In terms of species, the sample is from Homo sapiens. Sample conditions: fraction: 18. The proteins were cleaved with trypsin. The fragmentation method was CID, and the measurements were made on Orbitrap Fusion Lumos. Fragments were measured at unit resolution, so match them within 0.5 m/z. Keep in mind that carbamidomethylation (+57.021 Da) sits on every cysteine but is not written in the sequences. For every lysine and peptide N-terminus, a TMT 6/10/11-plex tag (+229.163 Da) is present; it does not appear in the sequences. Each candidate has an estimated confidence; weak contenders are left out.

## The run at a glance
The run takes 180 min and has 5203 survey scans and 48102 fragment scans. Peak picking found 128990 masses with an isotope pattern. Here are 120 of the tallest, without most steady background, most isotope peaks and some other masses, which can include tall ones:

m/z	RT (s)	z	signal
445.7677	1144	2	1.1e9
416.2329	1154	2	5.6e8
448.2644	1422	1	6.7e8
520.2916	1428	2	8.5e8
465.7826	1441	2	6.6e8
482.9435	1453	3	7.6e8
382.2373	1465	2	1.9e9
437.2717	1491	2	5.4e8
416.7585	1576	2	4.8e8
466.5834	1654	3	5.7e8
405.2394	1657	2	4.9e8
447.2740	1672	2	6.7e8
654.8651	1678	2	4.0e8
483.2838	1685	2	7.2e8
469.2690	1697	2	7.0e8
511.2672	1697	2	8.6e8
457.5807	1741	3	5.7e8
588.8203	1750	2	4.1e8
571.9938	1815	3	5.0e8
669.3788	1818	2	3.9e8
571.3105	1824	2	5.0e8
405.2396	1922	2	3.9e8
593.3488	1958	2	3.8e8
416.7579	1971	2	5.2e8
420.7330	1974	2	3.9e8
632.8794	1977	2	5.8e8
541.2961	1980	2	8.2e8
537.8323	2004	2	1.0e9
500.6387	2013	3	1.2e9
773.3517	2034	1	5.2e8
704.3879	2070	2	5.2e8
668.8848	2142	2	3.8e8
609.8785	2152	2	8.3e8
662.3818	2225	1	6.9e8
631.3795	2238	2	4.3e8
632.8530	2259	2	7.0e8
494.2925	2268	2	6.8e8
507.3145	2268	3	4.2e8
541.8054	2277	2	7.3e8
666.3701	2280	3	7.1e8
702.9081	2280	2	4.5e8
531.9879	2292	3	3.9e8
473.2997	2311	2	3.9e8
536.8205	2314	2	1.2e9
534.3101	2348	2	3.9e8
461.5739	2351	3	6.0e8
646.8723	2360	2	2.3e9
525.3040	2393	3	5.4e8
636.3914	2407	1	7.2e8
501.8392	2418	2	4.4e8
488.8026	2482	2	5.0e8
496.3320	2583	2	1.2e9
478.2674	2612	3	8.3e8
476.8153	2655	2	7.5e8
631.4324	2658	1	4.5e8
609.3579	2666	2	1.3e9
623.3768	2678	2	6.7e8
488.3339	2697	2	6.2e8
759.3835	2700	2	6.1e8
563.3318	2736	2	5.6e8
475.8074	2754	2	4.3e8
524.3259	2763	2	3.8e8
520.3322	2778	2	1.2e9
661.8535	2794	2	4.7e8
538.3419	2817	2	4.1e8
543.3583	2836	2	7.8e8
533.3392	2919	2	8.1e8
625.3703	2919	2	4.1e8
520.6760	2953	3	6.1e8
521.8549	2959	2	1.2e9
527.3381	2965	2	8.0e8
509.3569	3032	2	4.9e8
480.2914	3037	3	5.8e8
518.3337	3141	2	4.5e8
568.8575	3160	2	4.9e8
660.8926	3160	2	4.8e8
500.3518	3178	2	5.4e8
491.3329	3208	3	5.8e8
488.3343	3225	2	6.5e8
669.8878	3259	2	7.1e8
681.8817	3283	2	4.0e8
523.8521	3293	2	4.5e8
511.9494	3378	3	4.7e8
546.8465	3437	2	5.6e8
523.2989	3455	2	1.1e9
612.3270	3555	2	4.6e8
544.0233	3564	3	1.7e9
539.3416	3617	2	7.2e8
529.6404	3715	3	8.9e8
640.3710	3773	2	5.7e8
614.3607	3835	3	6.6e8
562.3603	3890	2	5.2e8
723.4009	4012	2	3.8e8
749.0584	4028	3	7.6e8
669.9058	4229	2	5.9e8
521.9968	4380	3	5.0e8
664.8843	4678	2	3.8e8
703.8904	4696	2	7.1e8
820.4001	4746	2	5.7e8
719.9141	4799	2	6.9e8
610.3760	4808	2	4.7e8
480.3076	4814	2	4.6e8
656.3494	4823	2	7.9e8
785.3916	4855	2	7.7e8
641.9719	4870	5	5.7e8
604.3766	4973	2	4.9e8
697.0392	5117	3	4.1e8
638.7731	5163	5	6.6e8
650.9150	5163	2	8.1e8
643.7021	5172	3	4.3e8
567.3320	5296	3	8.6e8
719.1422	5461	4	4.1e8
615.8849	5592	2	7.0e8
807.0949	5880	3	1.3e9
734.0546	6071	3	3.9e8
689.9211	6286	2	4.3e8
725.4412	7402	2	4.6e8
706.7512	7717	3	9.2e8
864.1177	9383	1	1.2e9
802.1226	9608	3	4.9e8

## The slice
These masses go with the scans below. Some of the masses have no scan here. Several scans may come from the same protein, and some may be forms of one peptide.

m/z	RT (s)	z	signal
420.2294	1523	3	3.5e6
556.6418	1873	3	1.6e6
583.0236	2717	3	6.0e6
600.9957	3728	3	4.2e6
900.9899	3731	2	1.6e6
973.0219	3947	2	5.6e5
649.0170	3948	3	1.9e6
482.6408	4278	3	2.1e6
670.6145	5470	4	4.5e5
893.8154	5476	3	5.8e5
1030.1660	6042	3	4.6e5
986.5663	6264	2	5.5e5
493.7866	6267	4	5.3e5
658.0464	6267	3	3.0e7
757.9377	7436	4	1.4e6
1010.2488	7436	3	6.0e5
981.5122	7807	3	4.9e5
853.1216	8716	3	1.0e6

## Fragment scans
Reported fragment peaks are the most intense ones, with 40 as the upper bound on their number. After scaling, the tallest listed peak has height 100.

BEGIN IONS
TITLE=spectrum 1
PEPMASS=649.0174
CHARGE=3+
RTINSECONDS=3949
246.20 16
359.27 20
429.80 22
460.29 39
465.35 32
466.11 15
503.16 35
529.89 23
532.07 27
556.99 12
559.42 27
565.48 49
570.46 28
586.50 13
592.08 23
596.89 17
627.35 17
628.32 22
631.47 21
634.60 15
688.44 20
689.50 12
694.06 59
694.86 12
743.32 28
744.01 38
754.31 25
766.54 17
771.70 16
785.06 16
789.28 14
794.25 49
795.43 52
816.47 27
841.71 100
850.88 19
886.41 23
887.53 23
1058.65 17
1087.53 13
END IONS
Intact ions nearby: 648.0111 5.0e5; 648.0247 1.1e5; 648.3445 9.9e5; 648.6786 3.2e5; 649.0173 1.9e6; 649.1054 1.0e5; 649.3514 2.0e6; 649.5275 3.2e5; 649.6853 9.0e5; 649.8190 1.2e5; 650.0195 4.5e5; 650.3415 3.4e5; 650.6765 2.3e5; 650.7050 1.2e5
Fragment annotation:
y(2): 246.20
y(3): 359.27
y(4): 460.29
y(5): 559.42
y(6): 688.44
y(7): 816.47
y(10): 1087.53
b(3): 570.46
b(5)²⁺: 429.80
b(6)²⁺: 465.35
b(7): 1058.65
b(7)²⁺: 529.89
b(8)²⁺: 565.48
b(10)²⁺: 694.06
b(12)²⁺: 794.25
b(13)²⁺: 850.88
b(14)²⁺: 886.41
b(12)-H2O²⁺: 785.06
b(13)-H2O²⁺: 841.71
b(11)²⁺ or y(13)-H2O²⁺: 743.32
Assignment: VIQCQAEAQEVTIAR
Match confidence: very high
From: BRO1 domain-containing protein BROX (BROX, Q5VW32)

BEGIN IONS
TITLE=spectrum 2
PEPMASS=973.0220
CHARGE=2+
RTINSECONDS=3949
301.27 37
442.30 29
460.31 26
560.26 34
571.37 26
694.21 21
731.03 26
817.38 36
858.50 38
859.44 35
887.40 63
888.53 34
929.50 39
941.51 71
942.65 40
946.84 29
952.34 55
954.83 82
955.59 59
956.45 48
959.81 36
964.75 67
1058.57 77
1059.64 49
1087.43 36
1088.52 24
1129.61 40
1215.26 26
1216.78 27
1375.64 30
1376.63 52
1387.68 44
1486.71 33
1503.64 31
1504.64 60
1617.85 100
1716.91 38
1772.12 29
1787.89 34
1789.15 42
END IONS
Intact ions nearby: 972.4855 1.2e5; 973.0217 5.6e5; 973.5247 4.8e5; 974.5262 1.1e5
The same neutral mass as scan 1, in a different charge state and at about the same time. Shared peaks include scan 1's b(7), y(4) and y(10).
Fragment annotation:
y(4): 460.31
y(8): 887.40
y(10): 1087.43
y(12): 1375.64
y(13): 1503.64
b(2): 442.30
b(5): 858.50
b(6): 929.50
b(7): 1058.57
b(8): 1129.61
a(1): 301.27
y(8) iso1: 888.53
b(7) iso1: 1059.64
y(10) iso1: 1088.52
Assignment: VIQCQAEAQEVTIAR
Match confidence: very high
From: BRO1 domain-containing protein BROX (BROX, Q5VW32)

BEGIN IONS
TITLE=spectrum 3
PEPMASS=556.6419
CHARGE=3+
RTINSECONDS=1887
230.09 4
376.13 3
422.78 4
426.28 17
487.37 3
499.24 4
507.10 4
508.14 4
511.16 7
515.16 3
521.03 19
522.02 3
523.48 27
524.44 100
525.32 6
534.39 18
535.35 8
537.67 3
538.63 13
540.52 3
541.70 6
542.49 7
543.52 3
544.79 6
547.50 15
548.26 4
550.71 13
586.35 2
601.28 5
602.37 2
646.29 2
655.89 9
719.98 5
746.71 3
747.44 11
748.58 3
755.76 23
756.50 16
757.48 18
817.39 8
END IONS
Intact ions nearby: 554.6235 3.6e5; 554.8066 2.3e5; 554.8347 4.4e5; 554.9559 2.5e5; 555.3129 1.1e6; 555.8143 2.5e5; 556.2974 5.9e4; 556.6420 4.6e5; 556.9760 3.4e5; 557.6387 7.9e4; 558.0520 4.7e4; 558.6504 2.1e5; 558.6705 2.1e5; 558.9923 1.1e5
Fragment annotation:
y(5)²⁺: 426.28
y(7)²⁺: 534.39
y(10)²⁺: 655.89
b(4): 601.28
b(6): 817.39
b(10)²⁺: 747.44
y(3)-NH3: 586.35
b(8)-H2O²⁺: 524.44
p-H2O³⁺: 550.71
b(4) iso1: 602.37
Assignment: QGGESETFAKR
Match confidence: very high
From: Mothers against decapentaplegic homolog 4 (SMAD4, Q13485)

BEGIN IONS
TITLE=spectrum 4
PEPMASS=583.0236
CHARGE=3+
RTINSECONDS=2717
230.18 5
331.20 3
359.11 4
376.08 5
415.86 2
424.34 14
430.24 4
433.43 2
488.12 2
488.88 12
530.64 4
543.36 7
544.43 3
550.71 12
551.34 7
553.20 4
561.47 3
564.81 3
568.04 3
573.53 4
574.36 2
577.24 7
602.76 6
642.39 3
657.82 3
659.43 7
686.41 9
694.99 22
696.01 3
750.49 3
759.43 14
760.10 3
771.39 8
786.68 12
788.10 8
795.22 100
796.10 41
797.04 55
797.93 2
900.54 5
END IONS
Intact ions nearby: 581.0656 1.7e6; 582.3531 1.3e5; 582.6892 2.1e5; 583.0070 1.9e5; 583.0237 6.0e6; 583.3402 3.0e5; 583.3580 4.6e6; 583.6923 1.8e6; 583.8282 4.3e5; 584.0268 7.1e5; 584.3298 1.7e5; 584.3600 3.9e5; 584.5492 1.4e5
Fragment annotation:
y(3)²⁺: 424.34
y(4)²⁺: 488.88
y(6)²⁺: 602.76
y(7)²⁺: 659.43
y(8)²⁺: 694.99
b(1): 359.11
b(2): 430.24
b(3): 543.36
b(4): 642.39
b(5): 771.39
b(6): 900.54
a(1): 331.20
b(3) iso1: 544.43
Assignment: EAIVEENKK
Match confidence: very high
From: c-Myc-binding protein (MYCBP, Q99417)

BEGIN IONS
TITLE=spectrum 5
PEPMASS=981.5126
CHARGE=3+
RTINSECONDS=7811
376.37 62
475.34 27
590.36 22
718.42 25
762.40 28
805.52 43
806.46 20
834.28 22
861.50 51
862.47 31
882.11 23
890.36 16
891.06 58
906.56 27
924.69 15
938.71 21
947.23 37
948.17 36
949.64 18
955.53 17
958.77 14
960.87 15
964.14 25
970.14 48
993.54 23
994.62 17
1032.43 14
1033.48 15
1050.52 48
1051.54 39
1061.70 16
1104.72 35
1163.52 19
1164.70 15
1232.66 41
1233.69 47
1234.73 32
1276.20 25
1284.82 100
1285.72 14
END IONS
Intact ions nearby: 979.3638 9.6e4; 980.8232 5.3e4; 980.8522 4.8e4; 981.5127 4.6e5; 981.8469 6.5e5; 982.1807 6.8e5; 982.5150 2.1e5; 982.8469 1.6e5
Fragment annotation:
y(1): 376.37
y(2): 475.34
y(3): 590.36
y(4): 718.42
y(5): 805.52
y(6): 906.56
y(7): 993.54
y(8): 1050.52
y(9): 1163.52
b(5): 762.40
b(6): 861.50
b(10): 1232.66
b(14)²⁺: 834.28
b(15)²⁺: 890.36
b(16)²⁺: 947.23
y(8)-NH3 or y(18)-NH3²⁺: 1033.48
y(5) iso1: 806.46
b(6) iso1: 862.47
y(7) iso1: 994.62
y(8) iso1: 1051.54
y(9) iso1: 1164.70
Assignment: MSSNIVSNGISMTDILGSTSQDVK
Match confidence: very high
From: Homeobox protein SIX4 (SIX4, Q9UIU6)

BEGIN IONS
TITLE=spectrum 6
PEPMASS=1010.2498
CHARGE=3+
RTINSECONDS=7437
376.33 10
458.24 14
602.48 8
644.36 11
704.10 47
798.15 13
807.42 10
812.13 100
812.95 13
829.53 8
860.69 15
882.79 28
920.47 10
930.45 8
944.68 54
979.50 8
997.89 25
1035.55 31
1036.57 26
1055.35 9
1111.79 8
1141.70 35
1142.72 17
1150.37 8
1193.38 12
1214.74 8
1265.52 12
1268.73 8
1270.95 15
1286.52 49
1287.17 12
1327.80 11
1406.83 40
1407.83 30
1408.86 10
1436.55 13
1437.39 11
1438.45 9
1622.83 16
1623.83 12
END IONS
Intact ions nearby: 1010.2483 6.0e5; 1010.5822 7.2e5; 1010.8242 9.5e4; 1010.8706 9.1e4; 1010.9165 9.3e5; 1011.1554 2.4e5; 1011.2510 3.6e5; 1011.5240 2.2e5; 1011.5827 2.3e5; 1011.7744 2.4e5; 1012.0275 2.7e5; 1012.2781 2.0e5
Fragment annotation:
y(1): 376.33
y(3): 602.48
y(5): 829.53
y(8): 1141.70
y(11): 1406.83
y(11)²⁺: 704.10
y(12)²⁺: 882.79
y(14)²⁺: 997.89
y(15)²⁺: 1055.35
y(16)²⁺: 1111.79
y(17)²⁺: 1193.38
y(18)²⁺: 1286.52
b(2): 458.24
b(3): 644.36
b(4): 807.42
b(5): 920.47
b(6): 1035.55
b(8): 1265.52
b(9): 1622.83
b(9)²⁺: 812.13
b(10)²⁺: 860.69
b(12)²⁺: 944.68
b(16)²⁺: 1150.37
b(18)²⁺: 1270.95
y(8) iso1: 1142.72
y(11) iso1: 1407.83
b(9) iso1: 1623.83
Assignment: DLWYLDTEKPPAPSQVQLIK
Match confidence: very high
From: Host cell factor 2 (HCFC2, Q9Y5Z7)

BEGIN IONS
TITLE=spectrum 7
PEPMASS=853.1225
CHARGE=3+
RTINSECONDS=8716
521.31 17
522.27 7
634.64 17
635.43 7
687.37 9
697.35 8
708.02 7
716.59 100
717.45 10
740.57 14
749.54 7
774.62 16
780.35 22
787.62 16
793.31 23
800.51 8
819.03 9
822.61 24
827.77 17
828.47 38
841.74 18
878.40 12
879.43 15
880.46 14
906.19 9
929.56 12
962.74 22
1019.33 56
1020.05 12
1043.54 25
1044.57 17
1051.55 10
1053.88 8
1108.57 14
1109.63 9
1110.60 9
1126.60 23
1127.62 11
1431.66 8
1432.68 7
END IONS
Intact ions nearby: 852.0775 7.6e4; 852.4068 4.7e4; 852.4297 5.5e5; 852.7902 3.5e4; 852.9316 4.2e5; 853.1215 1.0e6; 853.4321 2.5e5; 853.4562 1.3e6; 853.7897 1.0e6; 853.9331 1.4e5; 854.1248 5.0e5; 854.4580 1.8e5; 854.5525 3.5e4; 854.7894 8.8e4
Fragment annotation:
y(6): 521.31
y(12): 1126.60
b(5): 687.37
b(6): 800.51
b(7): 929.56
b(8): 1043.54
b(11): 1431.66
b(11)²⁺: 716.59
b(15)²⁺: 906.19
b(16)²⁺: 962.74
b(17)²⁺: 1019.33
y(6) iso1: 522.27
b(8) iso1: 1044.57
y(12) iso1: 1127.62
b(11) iso1: 1432.68
Assignment: FGPGVIENPQYPNPALLSLTGSG
Match confidence: high
From: Ribitol 5-phosphate transferase FKRP (FKRP, Q9H9S5)

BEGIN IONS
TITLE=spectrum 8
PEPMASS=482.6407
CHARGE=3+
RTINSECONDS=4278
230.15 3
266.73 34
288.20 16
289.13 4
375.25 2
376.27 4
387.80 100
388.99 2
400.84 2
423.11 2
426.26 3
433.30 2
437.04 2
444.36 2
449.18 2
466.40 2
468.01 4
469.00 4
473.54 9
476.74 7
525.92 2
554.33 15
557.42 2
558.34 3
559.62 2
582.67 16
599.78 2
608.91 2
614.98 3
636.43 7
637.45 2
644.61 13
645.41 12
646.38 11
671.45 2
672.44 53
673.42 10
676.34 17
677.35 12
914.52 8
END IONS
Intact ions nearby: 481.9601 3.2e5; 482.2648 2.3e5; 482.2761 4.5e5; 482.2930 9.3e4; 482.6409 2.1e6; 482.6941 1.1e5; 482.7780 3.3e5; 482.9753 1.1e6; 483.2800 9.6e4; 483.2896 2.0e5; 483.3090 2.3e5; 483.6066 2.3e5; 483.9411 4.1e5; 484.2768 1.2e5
Fragment annotation:
y(2)²⁺: 266.73
y(4)²⁺: 387.80
y(7)²⁺: 558.34
b(2): 444.36
b(3): 557.42
b(4): 672.44
b(6): 914.52
b(7)²⁺: 636.43
b(2)-H2O: 426.26
p-H2O³⁺: 476.74
b(4) iso1: 673.42
Assignment: TLIDLEKR
Match confidence: very high
From: Centrosomal protein of 120 kDa (CEP120, Q8N960)

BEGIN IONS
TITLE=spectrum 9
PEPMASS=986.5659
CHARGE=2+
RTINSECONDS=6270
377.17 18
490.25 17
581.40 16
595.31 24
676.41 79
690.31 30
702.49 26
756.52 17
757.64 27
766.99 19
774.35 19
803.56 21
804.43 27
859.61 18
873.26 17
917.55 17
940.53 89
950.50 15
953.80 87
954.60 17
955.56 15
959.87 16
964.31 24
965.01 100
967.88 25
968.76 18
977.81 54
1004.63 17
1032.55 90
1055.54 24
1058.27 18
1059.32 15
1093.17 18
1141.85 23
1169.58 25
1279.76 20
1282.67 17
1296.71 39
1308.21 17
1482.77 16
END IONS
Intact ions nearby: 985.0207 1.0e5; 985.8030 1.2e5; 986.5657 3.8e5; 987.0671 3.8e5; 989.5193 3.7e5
Fragment annotation:
y(4): 690.31
y(5): 803.56
y(6): 940.53
y(7): 1055.54
y(9): 1296.71
y(11): 1482.77
b(1): 377.17
b(2): 490.25
b(4): 676.41
b(5): 804.43
b(6): 917.55
b(7): 1032.55
b(8): 1169.58
b(9): 1282.67
y(9)-NH3: 1279.76
p-H2O²⁺: 977.81
Assignment: FIADQLDHLNVTK
Match confidence: very high
From: Large ribosomal subunit protein mL63 (MRPL57, Q9BQC6)

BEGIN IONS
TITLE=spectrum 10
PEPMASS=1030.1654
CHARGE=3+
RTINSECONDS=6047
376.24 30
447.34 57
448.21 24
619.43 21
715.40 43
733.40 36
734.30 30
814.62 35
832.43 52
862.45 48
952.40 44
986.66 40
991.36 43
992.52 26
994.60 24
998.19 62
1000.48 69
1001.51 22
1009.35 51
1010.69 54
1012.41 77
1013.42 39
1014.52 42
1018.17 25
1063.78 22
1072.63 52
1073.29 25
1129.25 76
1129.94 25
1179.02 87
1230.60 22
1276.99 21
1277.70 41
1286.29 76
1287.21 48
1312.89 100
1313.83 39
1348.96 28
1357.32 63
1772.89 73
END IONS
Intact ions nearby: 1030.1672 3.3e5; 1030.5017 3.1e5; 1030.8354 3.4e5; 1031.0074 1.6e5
Fragment annotation:
y(1): 376.24
y(2): 447.34
y(4): 619.43
y(5): 733.40
y(6): 832.43
b(6): 862.45
b(18)²⁺: 1072.63
b(19)²⁺: 1129.25
b(20)²⁺: 1179.02
b(22)²⁺: 1286.29
b(24)²⁺: 1357.32
b(18)-H2O²⁺: 1063.78
b(22)-H2O²⁺: 1276.99
Assignment: MSESPTPCSGSSFEETEALVNTAAK
Match confidence: high
From: Transforming acidic coiled-coil-containing protein 2 (TACC2, O95359)

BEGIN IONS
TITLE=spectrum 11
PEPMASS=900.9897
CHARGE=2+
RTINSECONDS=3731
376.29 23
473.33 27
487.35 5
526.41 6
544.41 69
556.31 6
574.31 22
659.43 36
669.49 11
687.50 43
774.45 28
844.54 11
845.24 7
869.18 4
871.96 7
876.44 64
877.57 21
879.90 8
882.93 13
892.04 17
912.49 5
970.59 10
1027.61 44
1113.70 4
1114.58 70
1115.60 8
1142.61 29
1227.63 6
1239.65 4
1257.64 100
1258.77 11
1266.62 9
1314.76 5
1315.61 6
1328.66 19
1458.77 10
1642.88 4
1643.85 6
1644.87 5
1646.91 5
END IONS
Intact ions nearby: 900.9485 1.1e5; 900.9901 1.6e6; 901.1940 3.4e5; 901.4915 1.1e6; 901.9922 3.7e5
Fragment annotation:
y(1): 376.29
y(2): 473.33
y(3): 544.41
y(4): 659.43
y(5): 774.45
y(8): 1114.58
y(9): 1227.63
y(10): 1314.76
y(12): 1458.77
b(3): 487.35
b(4): 574.31
b(5): 687.50
b(7): 912.49
b(8): 1027.61
b(9): 1142.61
b(10): 1257.64
b(11): 1328.66
y(3)-H2O: 526.41
b(4)-H2O: 556.31
b(5)-H2O: 669.49
b(10)-H2O: 1239.65
p-H2O²⁺: 892.04
y(8) iso1: 1115.60
b(10) iso1: 1258.77
Assignment: IGSSLPQDDDAPK
Match confidence: very high
From: Transforming acidic coiled-coil-containing protein 2 (TACC2, O95359)

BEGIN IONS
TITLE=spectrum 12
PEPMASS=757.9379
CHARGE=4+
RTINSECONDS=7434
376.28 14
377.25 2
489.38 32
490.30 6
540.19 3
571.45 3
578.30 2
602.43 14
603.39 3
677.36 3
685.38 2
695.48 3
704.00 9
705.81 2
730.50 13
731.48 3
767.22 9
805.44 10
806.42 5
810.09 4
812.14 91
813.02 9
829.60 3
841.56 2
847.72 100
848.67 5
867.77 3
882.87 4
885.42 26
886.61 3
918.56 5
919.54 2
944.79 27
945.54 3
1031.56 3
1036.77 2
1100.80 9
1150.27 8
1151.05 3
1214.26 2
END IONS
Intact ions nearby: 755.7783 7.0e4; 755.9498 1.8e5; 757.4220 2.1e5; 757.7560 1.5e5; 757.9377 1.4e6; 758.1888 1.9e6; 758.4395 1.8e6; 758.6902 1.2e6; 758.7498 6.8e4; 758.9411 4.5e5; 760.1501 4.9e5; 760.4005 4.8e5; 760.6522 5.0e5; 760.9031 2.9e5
Same neutral mass as scan 6, at another charge and at about the same time. Recurring here: that scan's b(9)²⁺, b(12)²⁺, b(16)²⁺, y(1), y(3), y(5) and y(12)²⁺.
Fragment annotation:
y(1): 376.28
y(2): 489.38
y(3): 602.43
y(4): 730.50
y(5): 829.60
y(8)²⁺: 571.45
y(12)²⁺: 882.87
b(9)²⁺: 812.14
b(12)²⁺: 944.79
b(14)²⁺: 1036.77
b(15)²⁺: 1100.80
b(16)²⁺: 1150.27
b(17)²⁺: 1214.26
y(11)²⁺ or y(15)³⁺: 704.00
y(1) iso1: 377.25
y(2) iso1: 490.30
y(3) iso1: 603.39
y(4) iso1: 731.48
Assignment: DLWYLDTEKPPAPSQVQLIK
Match confidence: high
From: Host cell factor 2 (HCFC2, Q9Y5Z7)

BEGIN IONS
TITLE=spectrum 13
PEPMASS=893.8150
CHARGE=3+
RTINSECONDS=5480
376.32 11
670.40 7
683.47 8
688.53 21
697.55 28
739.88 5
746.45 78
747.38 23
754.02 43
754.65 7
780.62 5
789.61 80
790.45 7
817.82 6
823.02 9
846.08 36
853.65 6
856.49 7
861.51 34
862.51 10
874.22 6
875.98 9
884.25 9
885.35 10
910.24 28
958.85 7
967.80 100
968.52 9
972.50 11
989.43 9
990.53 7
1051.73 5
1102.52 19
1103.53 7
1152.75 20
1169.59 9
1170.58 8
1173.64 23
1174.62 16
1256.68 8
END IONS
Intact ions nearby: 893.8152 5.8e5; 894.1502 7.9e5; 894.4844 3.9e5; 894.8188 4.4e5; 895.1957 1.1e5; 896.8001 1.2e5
Fragment annotation:
y(1): 376.32
y(5): 746.45
y(6): 861.51
y(7): 989.43
y(8): 1102.52
y(9): 1173.64
b(4): 670.40
b(6): 856.49
b(9): 1169.59
b(10): 1256.68
b(11)²⁺: 697.55
b(12)²⁺: 754.02
b(13)²⁺: 789.61
b(14)²⁺: 846.08
b(15)²⁺: 910.24
b(16)²⁺: 967.80
b(18)²⁺: 1051.73
y(7)-NH3: 972.50
b(13)-H2O²⁺: 780.62
b(11)-H2O²⁺ or y(18)-H2O³⁺: 688.53
b(20)²⁺ or y(20)-H2O²⁺: 1152.75
y(5) iso1: 747.38
y(6) iso1: 862.51
y(7) iso1: 990.53
y(8) iso1: 1103.53
b(9) iso1: 1170.58
y(9) iso1: 1174.62
Assignment: QQLAGEAEISHLALQDPASDK
Match confidence: very high
From: Transforming acidic coiled-coil-containing protein 2 (TACC2, O95359)

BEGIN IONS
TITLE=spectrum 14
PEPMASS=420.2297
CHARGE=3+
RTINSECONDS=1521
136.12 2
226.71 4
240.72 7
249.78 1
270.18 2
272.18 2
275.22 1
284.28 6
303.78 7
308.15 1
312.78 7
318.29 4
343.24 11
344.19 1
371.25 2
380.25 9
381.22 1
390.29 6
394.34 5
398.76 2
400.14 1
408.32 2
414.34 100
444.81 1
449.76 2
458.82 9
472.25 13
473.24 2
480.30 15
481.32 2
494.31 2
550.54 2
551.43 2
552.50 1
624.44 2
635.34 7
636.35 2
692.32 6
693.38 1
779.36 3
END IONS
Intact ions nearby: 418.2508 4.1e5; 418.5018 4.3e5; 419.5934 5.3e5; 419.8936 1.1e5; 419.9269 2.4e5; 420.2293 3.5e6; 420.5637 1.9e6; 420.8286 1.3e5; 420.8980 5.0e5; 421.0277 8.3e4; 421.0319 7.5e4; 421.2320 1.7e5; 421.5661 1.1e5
Fragment annotation:
y(2): 272.18
y(4): 472.25
y(5): 635.34
y(5)²⁺: 318.29
y(6): 692.32
y(7): 779.36
y(7)²⁺: 390.29
b(2): 480.30
b(2)²⁺: 240.72
b(3)²⁺: 284.28
b(4): 624.44
b(4)²⁺: 312.78
b(5)²⁺: 394.34
b(7)²⁺: 494.31
b(4)-H2O²⁺: 303.78
y(3) or b(1): 343.24
y(8)²⁺ or b(6)²⁺: 458.82
p-H2O³⁺: 414.34
y(4) iso1: 473.24
b(2) iso1: 481.32
y(5) iso1: 636.35
y(6) iso1: 693.38
Assignment: IHSGYEAPR
Match confidence: very high
From: Period circadian protein homolog 1 (PER1, O15534) (or a close relative)

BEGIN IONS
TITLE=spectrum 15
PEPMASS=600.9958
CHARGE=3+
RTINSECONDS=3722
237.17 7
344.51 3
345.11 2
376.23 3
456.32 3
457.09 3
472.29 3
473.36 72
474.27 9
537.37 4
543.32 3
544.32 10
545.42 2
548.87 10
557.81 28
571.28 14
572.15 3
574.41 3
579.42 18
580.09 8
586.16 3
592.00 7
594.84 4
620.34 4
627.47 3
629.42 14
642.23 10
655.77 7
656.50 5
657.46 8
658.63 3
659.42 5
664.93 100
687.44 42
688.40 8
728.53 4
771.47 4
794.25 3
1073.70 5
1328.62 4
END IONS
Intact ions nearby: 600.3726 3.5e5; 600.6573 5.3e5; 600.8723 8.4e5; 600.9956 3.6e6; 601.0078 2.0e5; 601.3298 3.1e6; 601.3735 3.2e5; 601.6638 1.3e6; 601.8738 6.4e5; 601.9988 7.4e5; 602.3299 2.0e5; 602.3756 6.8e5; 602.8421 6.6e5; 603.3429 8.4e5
Same neutral mass as scan 11, in a different charge state and at about the same time. Recurring here: that scan's b(4), b(5), b(11), y(1), y(2), y(3) and y(4).
Fragment annotation:
y(1): 376.23
y(2): 473.36
y(2)²⁺: 237.17
y(3): 544.32
y(4): 659.42
y(8)²⁺: 557.81
b(4): 574.41
b(5): 687.44
b(10)²⁺: 629.42
b(11): 1328.62
b(11)²⁺: 664.93
y(2)-NH3: 456.32
y(4)-NH3: 642.23
y(8)-H2O²⁺: 548.87
b(10)-H2O²⁺: 620.34
b(11)-H2O²⁺: 655.77
y(2) iso1: 474.27
y(3) iso1: 545.42
b(5) iso1: 688.40
Assignment: IGSSLPQDDDAPK
Match confidence: very high
From: Transforming acidic coiled-coil-containing protein 2 (TACC2, O95359)

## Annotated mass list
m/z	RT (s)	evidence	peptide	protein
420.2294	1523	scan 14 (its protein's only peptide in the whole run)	IHSGYEAPR	PER1 (or a close relative) (rests on one peptide)
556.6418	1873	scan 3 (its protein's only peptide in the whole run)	QGGESETFAKR	SMAD4 (rests on one peptide)
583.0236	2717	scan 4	EAIVEENKK	MYCBP
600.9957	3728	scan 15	IGSSLPQDDDAPK	TACC2
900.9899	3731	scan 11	IGSSLPQDDDAPK	TACC2
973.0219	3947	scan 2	VIQCQAEAQEVTIAR	BROX
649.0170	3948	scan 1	VIQCQAEAQEVTIAR	BROX
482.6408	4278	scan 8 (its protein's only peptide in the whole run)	TLIDLEKR	CEP120 (rests on one peptide)
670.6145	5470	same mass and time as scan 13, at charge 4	QQLAGEAEISHLALQDPASDK	TACC2
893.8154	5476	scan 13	QQLAGEAEISHLALQDPASDK	TACC2
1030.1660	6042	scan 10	MSESPTPCSGSSFEETEALVNTAAK	TACC2
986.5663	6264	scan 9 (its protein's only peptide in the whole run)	FIADQLDHLNVTK	MRPL57 (rests on one peptide)
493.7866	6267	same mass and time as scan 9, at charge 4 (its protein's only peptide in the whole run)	FIADQLDHLNVTK	MRPL57 (rests on one peptide)
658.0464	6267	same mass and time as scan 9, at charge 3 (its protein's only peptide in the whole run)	FIADQLDHLNVTK	MRPL57 (rests on one peptide)
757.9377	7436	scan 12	DLWYLDTEKPPAPSQVQLIK	HCFC2
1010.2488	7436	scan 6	DLWYLDTEKPPAPSQVQLIK	HCFC2
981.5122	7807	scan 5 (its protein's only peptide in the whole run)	MSSNIVSNGISMTDILGSTSQDVK	SIX4 (rests on one peptide)
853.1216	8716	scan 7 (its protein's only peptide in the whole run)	FGPGVIENPQYPNPALLSLTGSG	FKRP (rests on one peptide)

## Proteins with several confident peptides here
- Scans 10, 11, 13 and 15: 3 peptides of Transforming acidic coiled-coil-containing protein 2 (TACC2, O95359). These scans cover residues 1476-1496, 2531-2543 and 2566-2590 of its 2948 residues.